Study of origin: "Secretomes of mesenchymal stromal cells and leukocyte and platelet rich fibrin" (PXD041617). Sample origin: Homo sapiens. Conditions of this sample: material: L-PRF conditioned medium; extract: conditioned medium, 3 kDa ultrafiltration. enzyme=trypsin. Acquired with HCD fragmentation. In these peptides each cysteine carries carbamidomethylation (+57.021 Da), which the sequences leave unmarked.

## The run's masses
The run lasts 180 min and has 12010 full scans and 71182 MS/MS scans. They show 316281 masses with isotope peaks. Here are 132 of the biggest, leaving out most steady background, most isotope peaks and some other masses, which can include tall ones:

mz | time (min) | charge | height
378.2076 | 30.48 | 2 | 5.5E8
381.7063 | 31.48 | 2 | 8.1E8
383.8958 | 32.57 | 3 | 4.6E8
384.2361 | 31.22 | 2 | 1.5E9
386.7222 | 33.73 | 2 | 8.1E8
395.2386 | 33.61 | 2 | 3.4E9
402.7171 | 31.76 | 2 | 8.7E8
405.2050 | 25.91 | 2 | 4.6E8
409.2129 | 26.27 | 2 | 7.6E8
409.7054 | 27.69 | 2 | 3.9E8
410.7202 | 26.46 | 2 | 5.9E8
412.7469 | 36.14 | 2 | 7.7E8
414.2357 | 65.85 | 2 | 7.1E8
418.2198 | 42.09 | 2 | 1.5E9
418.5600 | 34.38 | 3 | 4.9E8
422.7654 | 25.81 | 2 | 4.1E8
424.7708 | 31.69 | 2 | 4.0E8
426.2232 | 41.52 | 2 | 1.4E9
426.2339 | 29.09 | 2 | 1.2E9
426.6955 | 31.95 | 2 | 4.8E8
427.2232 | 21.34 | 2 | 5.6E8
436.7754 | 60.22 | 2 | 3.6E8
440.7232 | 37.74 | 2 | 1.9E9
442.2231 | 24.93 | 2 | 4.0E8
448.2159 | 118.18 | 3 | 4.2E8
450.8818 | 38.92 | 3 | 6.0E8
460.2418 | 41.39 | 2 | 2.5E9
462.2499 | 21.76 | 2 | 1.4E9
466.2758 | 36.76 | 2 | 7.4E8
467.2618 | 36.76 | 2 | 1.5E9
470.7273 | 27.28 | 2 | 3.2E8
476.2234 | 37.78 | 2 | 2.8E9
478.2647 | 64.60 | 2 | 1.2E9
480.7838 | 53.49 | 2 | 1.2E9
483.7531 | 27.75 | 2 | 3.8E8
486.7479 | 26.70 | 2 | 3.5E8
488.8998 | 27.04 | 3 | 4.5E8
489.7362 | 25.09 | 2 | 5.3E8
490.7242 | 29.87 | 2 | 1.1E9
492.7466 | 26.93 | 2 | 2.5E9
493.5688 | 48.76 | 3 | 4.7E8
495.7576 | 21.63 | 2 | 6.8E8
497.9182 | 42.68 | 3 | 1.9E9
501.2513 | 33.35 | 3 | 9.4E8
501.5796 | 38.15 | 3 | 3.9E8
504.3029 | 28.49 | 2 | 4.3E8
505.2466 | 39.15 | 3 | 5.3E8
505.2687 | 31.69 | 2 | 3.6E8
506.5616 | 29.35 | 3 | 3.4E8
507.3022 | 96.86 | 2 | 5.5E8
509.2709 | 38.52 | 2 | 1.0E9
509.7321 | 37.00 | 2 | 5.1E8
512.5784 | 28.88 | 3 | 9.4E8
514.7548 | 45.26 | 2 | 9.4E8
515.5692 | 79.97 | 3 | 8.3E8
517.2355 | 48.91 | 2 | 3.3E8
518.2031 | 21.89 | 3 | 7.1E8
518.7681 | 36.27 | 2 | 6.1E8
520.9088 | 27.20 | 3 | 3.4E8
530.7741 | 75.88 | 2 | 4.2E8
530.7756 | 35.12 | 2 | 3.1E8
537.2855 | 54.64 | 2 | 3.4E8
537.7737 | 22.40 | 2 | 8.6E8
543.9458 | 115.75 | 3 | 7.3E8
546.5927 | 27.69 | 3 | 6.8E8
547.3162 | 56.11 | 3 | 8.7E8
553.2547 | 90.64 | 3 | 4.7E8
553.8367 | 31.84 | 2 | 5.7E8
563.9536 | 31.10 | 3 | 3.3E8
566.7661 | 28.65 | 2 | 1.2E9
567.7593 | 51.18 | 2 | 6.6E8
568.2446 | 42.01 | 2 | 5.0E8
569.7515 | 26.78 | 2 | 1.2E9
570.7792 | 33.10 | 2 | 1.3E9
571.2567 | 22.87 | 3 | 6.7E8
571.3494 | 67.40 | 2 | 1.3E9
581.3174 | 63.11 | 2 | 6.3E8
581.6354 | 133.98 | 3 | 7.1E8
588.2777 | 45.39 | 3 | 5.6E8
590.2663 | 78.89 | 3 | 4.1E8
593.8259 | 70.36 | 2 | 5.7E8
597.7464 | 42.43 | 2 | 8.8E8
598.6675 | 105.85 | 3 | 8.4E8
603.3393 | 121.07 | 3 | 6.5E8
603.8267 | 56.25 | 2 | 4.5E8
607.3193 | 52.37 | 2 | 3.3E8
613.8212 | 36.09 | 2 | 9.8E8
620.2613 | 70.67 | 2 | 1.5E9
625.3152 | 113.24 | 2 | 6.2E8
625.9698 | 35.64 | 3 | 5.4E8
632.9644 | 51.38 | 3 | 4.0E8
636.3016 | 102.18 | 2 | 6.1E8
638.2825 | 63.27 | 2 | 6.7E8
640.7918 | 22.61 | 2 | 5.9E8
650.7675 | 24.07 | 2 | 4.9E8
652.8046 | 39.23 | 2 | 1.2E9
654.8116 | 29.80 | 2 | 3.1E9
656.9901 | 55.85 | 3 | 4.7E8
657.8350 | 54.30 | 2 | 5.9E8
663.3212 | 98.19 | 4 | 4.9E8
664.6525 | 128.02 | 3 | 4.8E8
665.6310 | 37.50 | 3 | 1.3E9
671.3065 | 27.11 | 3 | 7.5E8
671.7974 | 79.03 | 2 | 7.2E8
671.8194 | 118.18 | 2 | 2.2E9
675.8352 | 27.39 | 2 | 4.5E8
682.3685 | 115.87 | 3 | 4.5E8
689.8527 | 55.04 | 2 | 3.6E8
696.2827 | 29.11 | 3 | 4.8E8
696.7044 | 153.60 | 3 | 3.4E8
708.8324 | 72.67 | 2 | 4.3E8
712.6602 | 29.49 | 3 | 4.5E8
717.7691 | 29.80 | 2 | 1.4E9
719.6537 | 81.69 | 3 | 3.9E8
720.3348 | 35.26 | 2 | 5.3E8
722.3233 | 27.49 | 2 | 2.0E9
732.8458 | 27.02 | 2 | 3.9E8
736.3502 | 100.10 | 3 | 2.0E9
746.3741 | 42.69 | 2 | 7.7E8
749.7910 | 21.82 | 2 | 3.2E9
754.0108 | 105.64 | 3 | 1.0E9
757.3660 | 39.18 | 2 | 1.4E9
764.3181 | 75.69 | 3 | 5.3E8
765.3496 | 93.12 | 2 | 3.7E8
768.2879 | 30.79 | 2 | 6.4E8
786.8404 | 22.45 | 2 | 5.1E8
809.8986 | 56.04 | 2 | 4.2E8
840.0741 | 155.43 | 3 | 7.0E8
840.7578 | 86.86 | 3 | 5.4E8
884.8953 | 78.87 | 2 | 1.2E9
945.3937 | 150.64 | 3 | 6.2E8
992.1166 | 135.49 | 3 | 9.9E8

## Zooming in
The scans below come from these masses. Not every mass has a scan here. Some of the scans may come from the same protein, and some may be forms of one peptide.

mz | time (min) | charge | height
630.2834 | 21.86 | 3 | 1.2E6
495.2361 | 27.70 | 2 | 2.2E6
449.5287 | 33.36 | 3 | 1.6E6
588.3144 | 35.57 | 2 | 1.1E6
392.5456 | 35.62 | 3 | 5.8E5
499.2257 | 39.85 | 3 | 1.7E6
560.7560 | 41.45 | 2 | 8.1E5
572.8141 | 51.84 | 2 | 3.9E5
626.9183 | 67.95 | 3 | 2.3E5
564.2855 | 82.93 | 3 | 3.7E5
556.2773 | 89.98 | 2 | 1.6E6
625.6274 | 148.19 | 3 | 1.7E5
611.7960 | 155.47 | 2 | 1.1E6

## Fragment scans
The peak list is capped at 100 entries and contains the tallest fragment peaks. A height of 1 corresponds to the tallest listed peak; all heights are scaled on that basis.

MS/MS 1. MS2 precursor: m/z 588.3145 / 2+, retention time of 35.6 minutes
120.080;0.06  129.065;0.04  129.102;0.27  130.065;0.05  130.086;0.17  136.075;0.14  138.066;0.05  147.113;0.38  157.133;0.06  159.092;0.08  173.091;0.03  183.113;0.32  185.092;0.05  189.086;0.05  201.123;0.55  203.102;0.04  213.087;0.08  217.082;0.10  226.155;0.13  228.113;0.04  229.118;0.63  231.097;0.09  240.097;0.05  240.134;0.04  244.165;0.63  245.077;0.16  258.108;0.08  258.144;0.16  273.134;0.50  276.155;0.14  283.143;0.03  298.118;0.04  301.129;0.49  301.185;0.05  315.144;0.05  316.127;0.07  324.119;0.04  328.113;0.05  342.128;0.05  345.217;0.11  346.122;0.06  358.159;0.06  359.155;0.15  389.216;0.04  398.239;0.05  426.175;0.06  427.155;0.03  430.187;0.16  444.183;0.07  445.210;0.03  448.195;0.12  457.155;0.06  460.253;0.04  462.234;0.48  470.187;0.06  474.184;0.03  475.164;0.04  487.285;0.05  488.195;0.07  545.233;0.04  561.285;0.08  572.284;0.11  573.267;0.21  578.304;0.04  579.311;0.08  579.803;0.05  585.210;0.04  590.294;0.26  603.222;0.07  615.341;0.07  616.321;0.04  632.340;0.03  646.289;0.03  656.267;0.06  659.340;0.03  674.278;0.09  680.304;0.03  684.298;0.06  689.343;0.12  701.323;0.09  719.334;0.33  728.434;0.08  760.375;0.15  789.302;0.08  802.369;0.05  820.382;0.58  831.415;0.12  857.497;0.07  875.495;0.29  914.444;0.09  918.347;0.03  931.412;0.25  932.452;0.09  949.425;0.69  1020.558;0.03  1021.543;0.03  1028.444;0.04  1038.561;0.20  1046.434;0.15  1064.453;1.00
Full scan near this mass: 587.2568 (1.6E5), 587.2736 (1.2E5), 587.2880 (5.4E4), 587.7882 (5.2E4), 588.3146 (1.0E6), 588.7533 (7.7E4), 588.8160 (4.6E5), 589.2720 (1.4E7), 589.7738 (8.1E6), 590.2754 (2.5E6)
Assignments: 147.11 = y1 +K, 244.17 = y2 +P, 345.22 = y3 +T, 487.29 = y5 +AA, 615.34 = y6 +Q, 728.43 = y7 +L, 875.50 = y8 +F, 1038.56 = y9 +Y, 301.13 = b2 +HY, 448.20 = b3 +F, 561.29 = b4 +L, 689.34 = b5 +Q, 760.38 = b6 +A, 831.42 = b7 +A, 932.45 = b8 +T, 129.10 = y1-H2O, 130.09 = y1-NH3, 226.16 = y2-H2O, 398.24 = y4-H2O, 857.50 = y8-H2O, 1020.56 = y9-H2O, 1021.54 = y9-NH3, 430.19 = b3-H2O, 914.44 = b8-H2O, 273.13 = a2, 579.31 = parent-H2O++, 579.80 = parent-NH3++, 389.22 = int(FLQ), 460.25 = int(FLQA), 120.08 = Imm-F, 136.08 = Imm-Y
Leading candidate: HYFLQAATPK (confident, 99%)
Source protein: Pleckstrin (PLEK, P08567)

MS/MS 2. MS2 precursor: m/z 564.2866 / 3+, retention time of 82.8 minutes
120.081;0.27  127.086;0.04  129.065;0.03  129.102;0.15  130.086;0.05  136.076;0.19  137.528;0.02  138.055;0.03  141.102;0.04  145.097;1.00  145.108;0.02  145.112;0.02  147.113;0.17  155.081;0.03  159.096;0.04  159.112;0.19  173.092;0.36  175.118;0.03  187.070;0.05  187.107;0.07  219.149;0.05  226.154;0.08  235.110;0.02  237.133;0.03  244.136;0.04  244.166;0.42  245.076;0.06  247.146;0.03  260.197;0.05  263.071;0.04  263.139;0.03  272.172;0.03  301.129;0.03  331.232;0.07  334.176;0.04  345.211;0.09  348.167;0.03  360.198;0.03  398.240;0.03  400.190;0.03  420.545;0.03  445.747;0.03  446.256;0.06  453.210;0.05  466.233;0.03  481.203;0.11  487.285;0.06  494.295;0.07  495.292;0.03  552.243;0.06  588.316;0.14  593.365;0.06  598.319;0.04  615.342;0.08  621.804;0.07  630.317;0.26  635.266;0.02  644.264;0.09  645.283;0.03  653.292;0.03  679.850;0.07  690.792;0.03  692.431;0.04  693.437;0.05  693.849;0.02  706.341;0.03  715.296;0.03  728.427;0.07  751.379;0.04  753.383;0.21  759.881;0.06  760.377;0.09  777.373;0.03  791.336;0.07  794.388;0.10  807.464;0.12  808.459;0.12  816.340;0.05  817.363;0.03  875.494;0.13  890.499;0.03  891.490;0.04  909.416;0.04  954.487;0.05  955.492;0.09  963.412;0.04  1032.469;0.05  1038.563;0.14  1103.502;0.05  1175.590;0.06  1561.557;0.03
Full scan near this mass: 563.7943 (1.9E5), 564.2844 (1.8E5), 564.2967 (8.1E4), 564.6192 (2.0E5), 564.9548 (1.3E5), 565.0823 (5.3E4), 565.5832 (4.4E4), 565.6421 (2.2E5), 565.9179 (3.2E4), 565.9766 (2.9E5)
Against scan 1, the neutral mass is about 515.22 Da heavier. The peaks in common include that scan's y1, y2, y3, y5, y6, y7, y8 and y9. Moved by the same mass: scan 1's b2 to 816.34 (b7 here), b3 to 963.41 (b8 here).
Assignments: 147.11 = y1 +K, 244.17 = y2 +P, 345.21 = y3 +T, 487.29 = y5 +AA, 615.34 = y6 +Q, 728.43 = y7 +L, 875.49 = y8 +F, 1038.56 = y9 +Y, 588.32 = y10++ +H, 759.88 = y13++ +DEV, 173.09 = b2 +TA, 653.29 = b6, 816.34 = b7 +Y, 963.41 = b8 +F, 129.10 = y1-H2O, 130.09 = y1-NH3, 226.15 = y2-H2O, 398.24 = y4-H2O, 598.32 = y6-NH3, 693.85 = y12-NH3++, 751.38 = y13-NH3++, 155.08 = b2-H2O, 635.27 = b6-H2O, 145.10 = a2, 187.07 = int(AD), 237.13 = int(VH), 245.08 = int(DE), 301.13 = int(HY), 481.20 = int(DEVH), 120.08 = Imm-F, 136.08 = Imm-Y, 760.38 = y13++ 13C
Leading candidate: TADEVHYFLQAATPK (confident, 99%)
Source protein: Pleckstrin (PLEK, P08567)

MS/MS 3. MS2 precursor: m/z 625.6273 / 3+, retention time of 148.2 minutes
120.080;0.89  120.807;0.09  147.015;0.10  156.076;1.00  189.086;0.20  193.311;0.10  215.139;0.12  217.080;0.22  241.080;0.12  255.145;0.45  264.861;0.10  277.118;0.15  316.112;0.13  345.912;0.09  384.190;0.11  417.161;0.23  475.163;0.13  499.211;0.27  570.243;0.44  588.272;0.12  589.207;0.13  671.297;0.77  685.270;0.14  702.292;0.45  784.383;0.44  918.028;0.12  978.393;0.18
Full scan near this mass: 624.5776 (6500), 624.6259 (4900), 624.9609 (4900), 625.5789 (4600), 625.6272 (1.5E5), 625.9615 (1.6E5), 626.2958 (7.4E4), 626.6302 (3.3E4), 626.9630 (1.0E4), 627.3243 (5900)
Assignments: 156.08 = y1 +H, 255.15 = y2 +V, 384.19 = y3 +E, 499.21 = y4 +D, 570.24 = y5 +A, 671.30 = y6 +T, 784.38 = y7 +I, 217.08 = b2 +SE, 475.16 = b4 +EE, 589.21 = b5 +N, 702.29 = b6 +L, 978.39 = b8 +FE, 685.27 = b6-NH3, 189.09 = a2, 215.14 = int(IT), 277.12 = int(FE), 316.11 = int(ADE), 417.16 = int(TADE), 120.08 = Imm-F
Leading candidate: SEEENLFEIITADEVH (confident, 99%)
Source protein: Pleckstrin (PLEK, P08567)

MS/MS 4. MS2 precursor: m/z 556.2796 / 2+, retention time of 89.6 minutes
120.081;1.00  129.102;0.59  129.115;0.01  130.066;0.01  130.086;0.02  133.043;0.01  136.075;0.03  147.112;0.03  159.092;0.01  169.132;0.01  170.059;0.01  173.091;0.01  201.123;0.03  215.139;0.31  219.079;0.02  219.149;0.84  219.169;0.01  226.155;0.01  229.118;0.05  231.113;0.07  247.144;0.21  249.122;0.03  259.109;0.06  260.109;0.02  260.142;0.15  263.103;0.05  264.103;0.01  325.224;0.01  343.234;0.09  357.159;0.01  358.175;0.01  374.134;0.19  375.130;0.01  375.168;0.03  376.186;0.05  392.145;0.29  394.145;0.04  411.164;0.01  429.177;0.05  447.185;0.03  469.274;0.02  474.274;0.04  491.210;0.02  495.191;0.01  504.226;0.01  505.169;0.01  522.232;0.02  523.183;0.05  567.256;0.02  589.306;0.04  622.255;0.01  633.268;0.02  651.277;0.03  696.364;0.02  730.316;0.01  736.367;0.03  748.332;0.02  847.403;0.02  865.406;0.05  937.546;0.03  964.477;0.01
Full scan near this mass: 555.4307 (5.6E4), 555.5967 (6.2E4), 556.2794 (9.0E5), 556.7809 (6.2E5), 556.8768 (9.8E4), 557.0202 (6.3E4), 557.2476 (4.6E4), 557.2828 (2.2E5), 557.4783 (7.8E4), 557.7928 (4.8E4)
Assignments: 215.14 = y2 +PV, 343.23 = y3 +K, 474.27 = y4 +M, 589.31 = y5 +D, 736.37 = y6 +F, 865.41 = y7 +E, 964.48 = y8 +V, 247.14 = b2 +FV, 376.19 = b3 +E, 325.22 = y3-H2O, 847.40 = y7-H2O, 358.18 = b3-H2O, 219.15 = a2, 201.12 = int(VE-CO), 226.16 = int(KP), 229.12 = int(VE), 260.14 = int(MK), 263.10 = int(FD), 374.13 = int(EFD-H2O), 375.17 = int(DMK), 392.15 = int(EFD), 394.15 = int(FDM), 491.21 = int(VEFD), 523.18 = int(EFDM), 120.08 = Imm-F
Leading candidate: FVEFDMKPV (confident, 99%)
Source protein: LIM and senescent cell antigen-like-containing domain protein 1 (LIMS1, P48059) (or a close relative)

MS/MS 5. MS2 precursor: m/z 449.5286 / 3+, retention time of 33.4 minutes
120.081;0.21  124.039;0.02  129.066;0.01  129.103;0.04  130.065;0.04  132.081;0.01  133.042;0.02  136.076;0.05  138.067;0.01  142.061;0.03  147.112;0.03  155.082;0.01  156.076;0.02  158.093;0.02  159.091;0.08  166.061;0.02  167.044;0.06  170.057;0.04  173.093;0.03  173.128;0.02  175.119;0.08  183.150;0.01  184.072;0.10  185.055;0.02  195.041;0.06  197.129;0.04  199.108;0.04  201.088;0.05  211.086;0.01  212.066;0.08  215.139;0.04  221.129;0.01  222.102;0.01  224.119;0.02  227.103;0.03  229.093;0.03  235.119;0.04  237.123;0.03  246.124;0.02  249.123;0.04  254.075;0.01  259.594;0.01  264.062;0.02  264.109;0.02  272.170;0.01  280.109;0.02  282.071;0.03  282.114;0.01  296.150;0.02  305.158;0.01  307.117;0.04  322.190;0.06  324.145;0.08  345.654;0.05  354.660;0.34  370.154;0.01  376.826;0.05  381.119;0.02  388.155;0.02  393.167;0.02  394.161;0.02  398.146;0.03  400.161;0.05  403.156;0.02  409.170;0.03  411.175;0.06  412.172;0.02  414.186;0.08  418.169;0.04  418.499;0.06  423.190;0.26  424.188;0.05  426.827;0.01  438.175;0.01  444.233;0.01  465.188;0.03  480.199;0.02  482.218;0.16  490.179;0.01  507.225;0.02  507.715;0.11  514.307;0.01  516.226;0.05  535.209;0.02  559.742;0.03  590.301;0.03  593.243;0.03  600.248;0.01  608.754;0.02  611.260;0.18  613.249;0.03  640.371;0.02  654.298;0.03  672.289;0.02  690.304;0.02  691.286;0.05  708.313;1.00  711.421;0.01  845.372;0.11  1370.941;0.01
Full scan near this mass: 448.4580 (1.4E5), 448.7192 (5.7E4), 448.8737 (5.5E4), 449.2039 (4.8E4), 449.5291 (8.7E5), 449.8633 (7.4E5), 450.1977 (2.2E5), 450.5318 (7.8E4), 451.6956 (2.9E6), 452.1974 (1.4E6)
Assignments: 175.12 = y1 +R, 322.19 = y2 +F, 482.22 = y3 +C, 611.26 = y4 +E, 708.31 = y5 +P, 354.66 = y5++, 845.37 = y6 +H, 423.19 = y6++, 516.23 = y7++ +W, 559.74 = y8++ +S, 229.09 = b2 +NN, 158.09 = y1-NH3, 305.16 = y2-NH3, 465.19 = y3-NH3, 690.30 = y5-H2O, 691.29 = y5-NH3, 345.65 = y5-H2O++, 414.19 = y6-H2O++, 507.23 = y7-H2O++, 507.72 = y7-NH3++, 212.07 = b2-NH3, 199.11 = int(PE-CO), 227.10 = int(PE), 235.12 = int(HP), 296.15 = int(WH-CO), 324.15 = int(WH), 393.17 = int(SWH-H2O), 411.18 = int(SWH), 120.08 = Imm-F, 133.04 = Imm-C(cam), 159.09 = Imm-W
Leading candidate: NNSWHPECFR (confident, 99%)
Source protein: LIM and senescent cell antigen-like-containing domain protein 1 (LIMS1, P48059) (or a close relative)

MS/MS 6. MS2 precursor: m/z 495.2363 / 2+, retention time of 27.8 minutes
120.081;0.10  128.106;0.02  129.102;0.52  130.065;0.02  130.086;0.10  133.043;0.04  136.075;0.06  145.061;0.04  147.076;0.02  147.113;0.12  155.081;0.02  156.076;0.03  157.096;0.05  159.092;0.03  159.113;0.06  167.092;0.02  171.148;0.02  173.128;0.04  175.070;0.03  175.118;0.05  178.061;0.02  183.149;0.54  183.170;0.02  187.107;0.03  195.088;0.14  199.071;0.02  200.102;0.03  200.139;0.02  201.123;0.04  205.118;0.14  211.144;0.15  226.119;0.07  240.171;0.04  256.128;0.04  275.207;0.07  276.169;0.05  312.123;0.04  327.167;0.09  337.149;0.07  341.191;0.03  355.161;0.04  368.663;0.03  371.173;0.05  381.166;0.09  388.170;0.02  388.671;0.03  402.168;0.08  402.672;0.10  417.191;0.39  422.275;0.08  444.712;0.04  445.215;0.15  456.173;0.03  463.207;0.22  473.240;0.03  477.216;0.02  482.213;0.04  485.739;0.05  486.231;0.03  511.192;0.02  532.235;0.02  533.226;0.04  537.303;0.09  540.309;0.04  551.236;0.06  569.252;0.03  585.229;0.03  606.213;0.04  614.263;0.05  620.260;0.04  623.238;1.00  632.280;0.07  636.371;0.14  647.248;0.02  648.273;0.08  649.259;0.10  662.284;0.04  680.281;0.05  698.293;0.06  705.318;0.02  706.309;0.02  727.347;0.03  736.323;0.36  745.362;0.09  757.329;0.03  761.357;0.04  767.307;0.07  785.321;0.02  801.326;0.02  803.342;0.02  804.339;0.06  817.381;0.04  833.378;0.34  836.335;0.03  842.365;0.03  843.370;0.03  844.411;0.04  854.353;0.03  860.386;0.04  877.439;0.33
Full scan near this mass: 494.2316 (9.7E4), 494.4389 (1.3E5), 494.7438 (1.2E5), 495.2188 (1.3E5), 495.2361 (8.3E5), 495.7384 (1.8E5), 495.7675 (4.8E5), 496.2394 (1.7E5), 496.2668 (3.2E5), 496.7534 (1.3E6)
Assignments: 175.12 = y1 +R, 463.21 = y4 +GAC, 623.24 = y5 +C, 312.12 = y5++, 736.32 = y6 +I, 368.66 = y6++, 833.38 = y7 +P, 417.19 = y7++, 157.10 = b2 +GV, 606.21 = y5-NH3, 129.10 = a2, 486.23 = parent-H2O++, 371.17 = int(PIC), 133.04 = Imm-C(cam)
Leading candidate: GVPICGACR (confident, 98%)
Source protein: LIM and senescent cell antigen-like-containing domain protein 1 (LIMS1, P48059) (or a close relative)

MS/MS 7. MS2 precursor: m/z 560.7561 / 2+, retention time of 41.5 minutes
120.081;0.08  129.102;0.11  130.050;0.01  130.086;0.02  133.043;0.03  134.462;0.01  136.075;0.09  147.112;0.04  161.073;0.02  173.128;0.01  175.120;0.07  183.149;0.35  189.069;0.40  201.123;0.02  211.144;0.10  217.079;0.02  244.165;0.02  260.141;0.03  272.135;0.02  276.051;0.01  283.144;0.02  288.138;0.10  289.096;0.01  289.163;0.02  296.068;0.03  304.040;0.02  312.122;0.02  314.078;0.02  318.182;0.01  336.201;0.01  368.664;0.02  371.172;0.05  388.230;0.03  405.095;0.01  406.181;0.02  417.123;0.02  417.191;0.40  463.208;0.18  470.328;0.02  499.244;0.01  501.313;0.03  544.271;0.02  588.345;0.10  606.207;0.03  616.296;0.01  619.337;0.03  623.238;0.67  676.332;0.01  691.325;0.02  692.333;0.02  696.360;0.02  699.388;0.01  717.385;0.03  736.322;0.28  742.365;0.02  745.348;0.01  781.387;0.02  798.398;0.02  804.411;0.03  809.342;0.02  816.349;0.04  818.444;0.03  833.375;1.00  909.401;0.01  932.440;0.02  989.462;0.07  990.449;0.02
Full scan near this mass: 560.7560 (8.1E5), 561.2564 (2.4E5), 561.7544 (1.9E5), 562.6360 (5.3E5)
Compared with scan 6, this peptide measures about 131.04 Da heavier. Recurring here: that scan's y1, y4, y5, y5++, y6, y6++, y7 and y7++. Shifted by that mass: that scan's b2 to 288.14 (b3 here).
Assignments: 175.12 = y1 +R, 463.21 = y4 +GAC, 623.24 = y5 +C, 312.12 = y5++, 736.32 = y6 +I, 368.66 = y6++, 833.38 = y7 +P, 417.19 = y7++, 932.44 = y8 +V, 989.46 = y9 +G, 189.07 = b2 +MG, 288.14 = b3 +V, 606.21 = y5-NH3, 816.35 = y7-NH3, 161.07 = a2, 260.14 = a3, 183.15 = int(PI-CO), 211.14 = int(PI), 289.10 = int(CGA), 371.17 = int(PIC), 133.04 = Imm-C(cam)
Leading candidate: MGVPICGACR (confident, 99%)
Source protein: LIM and senescent cell antigen-like-containing domain protein 1 (LIMS1, P48059) (or a close relative)

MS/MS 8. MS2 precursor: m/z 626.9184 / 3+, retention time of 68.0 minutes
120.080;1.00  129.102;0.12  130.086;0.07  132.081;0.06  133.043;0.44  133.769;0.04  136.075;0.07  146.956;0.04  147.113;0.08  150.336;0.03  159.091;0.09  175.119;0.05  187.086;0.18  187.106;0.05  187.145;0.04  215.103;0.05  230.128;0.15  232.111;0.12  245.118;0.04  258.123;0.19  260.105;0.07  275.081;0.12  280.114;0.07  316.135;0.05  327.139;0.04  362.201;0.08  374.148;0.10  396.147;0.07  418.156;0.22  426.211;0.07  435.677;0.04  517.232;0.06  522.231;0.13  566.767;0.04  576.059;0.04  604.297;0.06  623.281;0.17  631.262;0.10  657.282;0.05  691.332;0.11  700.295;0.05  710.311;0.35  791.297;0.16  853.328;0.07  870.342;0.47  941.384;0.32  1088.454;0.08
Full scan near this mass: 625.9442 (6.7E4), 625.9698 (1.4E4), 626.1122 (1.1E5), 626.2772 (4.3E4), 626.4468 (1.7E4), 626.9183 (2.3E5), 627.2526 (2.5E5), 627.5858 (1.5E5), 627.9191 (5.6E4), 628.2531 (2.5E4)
Assignments: 147.11 = y1 +K, 362.20 = y3 +NT, 522.23 = y4 +C, 623.28 = y5 +T, 710.31 = y6 +S, 870.34 = y7 +C, 435.68 = y7++, 941.38 = y8 +A, 1088.45 = y9 +F, 258.12 = b2 +AW, 418.16 = b3 +C, 517.23 = b4 +V, 631.26 = b5 +N, 791.30 = b6 +C, 129.10 = y1-H2O, 130.09 = y1-NH3, 853.33 = y7-NH3, 230.13 = a2, 232.11 = int(CV-CO), 260.11 = int(CV), 275.08 = int(NC), 374.15 = int(CVN), 120.08 = Imm-F, 133.04 = Imm-C(cam), 159.09 = Imm-W
Leading candidate: AWCVNCFACSTCNTK (confident, 99%)
Source protein: LIM and senescent cell antigen-like-containing domain protein 1 (LIMS1, P48059)

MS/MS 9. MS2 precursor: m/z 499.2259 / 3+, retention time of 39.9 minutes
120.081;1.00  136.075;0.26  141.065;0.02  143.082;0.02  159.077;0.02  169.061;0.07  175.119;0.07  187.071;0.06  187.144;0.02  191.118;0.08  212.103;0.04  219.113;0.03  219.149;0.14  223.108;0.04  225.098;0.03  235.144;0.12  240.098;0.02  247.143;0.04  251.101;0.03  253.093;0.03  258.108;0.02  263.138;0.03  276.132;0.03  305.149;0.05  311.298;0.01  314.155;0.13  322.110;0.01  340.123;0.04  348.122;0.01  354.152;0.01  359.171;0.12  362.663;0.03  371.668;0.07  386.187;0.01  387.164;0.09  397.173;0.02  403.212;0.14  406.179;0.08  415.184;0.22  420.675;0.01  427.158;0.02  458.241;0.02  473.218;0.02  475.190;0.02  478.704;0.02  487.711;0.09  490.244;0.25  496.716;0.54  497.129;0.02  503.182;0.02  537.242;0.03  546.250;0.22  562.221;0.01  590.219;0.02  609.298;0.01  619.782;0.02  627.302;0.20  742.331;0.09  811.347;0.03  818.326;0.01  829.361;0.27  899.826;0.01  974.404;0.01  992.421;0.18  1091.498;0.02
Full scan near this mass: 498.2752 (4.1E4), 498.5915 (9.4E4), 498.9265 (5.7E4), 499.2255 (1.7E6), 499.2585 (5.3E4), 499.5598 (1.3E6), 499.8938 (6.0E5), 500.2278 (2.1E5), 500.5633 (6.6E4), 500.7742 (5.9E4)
Assignments: 175.12 = y1 +R, 403.21 = y3 +PM, 490.24 = y4 +S, 627.30 = y5 +H, 314.16 = y5++, 742.33 = y6 +D, 371.67 = y6++, 829.36 = y7 +S, 415.18 = y7++, 992.42 = y8 +Y, 496.72 = y8++, 1091.50 = y9 +V, 546.25 = y9++, 619.78 = y10++ +F, 187.07 = b2 +EG, 258.11 = b3 +A, 386.19 = y3-NH3, 473.22 = y4-NH3, 609.30 = y5-H2O, 305.15 = y5-H2O++, 362.66 = y6-H2O++, 811.35 = y7-H2O, 406.18 = y7-H2O++, 487.71 = y8-H2O++, 537.24 = y9-H2O++, 169.06 = b2-H2O, 240.10 = b3-H2O, 387.16 = b4-H2O, 159.08 = a2, 191.12 = int(AF-CO), 219.11 = int(AF), 219.15 = int(FV-CO), 223.11 = int(YS-CO), 225.10 = int(HS), 235.14 = int(VY-CO), 247.14 = int(FV), 251.10 = int(YS), 253.09 = int(DH), 263.14 = int(VY), 276.13 = int(GAF), 340.12 = int(SDH), 427.16 = int(SDHS), 120.08 = Imm-F, 136.08 = Imm-Y
Leading candidate: EGAFVYSDHSPMR (confident, 99%)
Source protein: Collectin-11 (COLEC11, Q9BWP8)

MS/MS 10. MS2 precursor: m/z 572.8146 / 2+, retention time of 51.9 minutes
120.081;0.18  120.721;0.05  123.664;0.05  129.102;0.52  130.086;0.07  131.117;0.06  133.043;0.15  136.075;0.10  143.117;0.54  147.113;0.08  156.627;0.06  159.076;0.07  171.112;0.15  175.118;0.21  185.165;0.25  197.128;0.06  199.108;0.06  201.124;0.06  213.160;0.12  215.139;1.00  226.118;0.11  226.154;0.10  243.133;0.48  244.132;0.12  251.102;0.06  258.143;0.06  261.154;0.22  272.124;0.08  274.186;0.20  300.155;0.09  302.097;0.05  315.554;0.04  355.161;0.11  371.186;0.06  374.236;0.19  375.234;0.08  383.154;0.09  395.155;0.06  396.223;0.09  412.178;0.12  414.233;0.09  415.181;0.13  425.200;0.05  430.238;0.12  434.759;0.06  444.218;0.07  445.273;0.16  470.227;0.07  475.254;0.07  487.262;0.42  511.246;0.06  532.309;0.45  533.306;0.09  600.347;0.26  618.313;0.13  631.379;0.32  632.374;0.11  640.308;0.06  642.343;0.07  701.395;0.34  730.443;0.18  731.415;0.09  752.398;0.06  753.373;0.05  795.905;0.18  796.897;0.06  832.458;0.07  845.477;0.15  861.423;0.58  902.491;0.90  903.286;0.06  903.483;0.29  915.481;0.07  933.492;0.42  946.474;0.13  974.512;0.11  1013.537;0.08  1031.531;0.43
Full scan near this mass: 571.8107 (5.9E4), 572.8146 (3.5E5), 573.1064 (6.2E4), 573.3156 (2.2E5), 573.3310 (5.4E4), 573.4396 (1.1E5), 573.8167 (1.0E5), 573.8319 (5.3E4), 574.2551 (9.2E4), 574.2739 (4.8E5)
Assignments: 147.11 = y1 +K, 261.15 = y2 +N, 374.24 = y3 +L, 445.27 = y4 +A, 532.31 = y5 +S, 631.38 = y6 +V, 730.44 = y7 +V, 845.48 = y8 +D, 902.49 = y9 +G, 1031.53 = y10 +E, 243.13 = b2 +IE, 300.16 = b3 +G, 415.18 = b4 +D, 129.10 = y1-H2O, 130.09 = y1-NH3, 244.13 = y2-NH3, 258.14 = y5-NH3++, 414.23 = y8-H2O++, 1013.54 = y10-H2O, 753.37 = b8-H2O, 215.14 = a2, 272.12 = int(GDV), 302.10 = int(EGD)
Leading candidate: IEGDVVSALNK (confident, 99%)
Source protein: LIM and senescent cell antigen-like-containing domain protein 1 (LIMS1, P48059) (or a close relative)

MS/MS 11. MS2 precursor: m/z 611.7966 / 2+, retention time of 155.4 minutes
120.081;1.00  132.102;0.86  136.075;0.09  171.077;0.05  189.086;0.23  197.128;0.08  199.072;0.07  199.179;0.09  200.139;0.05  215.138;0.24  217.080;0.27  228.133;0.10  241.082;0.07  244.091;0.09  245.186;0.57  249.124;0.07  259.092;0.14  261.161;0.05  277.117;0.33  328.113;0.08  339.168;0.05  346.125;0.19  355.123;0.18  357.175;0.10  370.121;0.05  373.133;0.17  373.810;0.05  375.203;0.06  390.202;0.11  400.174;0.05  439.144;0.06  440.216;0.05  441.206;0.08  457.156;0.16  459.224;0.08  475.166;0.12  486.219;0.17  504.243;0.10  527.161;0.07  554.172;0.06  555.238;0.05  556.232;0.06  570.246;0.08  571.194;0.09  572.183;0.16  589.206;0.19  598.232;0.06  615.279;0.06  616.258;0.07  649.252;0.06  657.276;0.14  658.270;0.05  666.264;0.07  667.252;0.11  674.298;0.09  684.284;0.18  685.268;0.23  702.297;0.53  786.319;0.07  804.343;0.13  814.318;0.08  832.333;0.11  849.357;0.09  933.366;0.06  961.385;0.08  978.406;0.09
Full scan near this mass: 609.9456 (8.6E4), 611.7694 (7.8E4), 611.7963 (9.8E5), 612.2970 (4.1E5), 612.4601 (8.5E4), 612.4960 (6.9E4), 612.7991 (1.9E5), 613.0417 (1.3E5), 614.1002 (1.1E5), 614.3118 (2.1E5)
Against scan 3, this peptide measures about 652.28 Da lighter. The peaks in common include that scan's b2, b4, b5, b6 and b8. Shifted by that mass: scan 3's y7 to 132.10 (y1 here).
Assignments: 132.10 = y1 +I, 245.19 = y2 +I, 217.08 = b2 +SE, 346.13 = b3 +E, 475.17 = b4 +E, 589.21 = b5 +N, 702.30 = b6 +L, 849.36 = b7 +F, 978.41 = b8 +E, 199.07 = b2-H2O, 328.11 = b3-H2O, 457.16 = b4-H2O, 571.19 = b5-H2O, 572.18 = b5-NH3, 684.28 = b6-H2O, 685.27 = b6-NH3, 832.33 = b7-NH3, 961.39 = b8-NH3, 189.09 = a2, 674.30 = a6, 200.14 = int(NL-CO), 228.13 = int(NL), 241.08 = int(EE-H2O), 244.09 = int(EN), 249.12 = int(FE-CO), 259.09 = int(EE), 261.16 = int(LF), 277.12 = int(FE), 339.17 = int(ENL-H2O), 355.12 = int(EEN-H2O), 357.18 = int(ENL), 373.13 = int(EEN), 375.20 = int(NLF), 390.20 = int(LFE), 486.22 = int(EENL), 504.24 = int(ENLF), 120.08 = Imm-F
Leading candidate: SEEENLFEII (confident, 99%)
Source protein: Pleckstrin (PLEK, P08567)

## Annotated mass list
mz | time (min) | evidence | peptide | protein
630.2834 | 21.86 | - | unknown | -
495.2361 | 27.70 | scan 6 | GVPICGACR | LIMS1 (or a close relative)
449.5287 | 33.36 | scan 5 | NNSWHPECFR | LIMS1 (or a close relative)
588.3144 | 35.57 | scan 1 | HYFLQAATPK | PLEK
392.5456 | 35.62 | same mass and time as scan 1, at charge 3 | HYFLQAATPK | PLEK
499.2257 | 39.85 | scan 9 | EGAFVYSDHSPMR | COLEC11
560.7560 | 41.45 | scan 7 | MGVPICGACR | LIMS1 (or a close relative)
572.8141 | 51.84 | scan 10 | IEGDVVSALNK | LIMS1 (or a close relative)
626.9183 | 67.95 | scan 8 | AWCVNCFACSTCNTK | LIMS1
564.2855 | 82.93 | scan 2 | TADEVHYFLQAATPK | PLEK
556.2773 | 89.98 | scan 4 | FVEFDMKPV | LIMS1 (or a close relative)
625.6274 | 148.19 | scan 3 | SEEENLFEIITADEVH | PLEK
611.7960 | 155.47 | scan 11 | SEEENLFEII | PLEK

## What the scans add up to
- Scans 1, 2, 3 and 11: 4 peptides of Pleckstrin (PLEK, P08567). These scans cover residues 309-333 of its 350 residues.
- Scans 4, 5, 6, 7, 8 and 10: 6 peptides of LIM and senescent cell antigen-like-containing domain protein 1 (LIMS1, P48059). These scans cover residues 87-96, 188-197, 259-284 and 291-299 of its 325 residues. 5 of the peptides could also come from a close relative.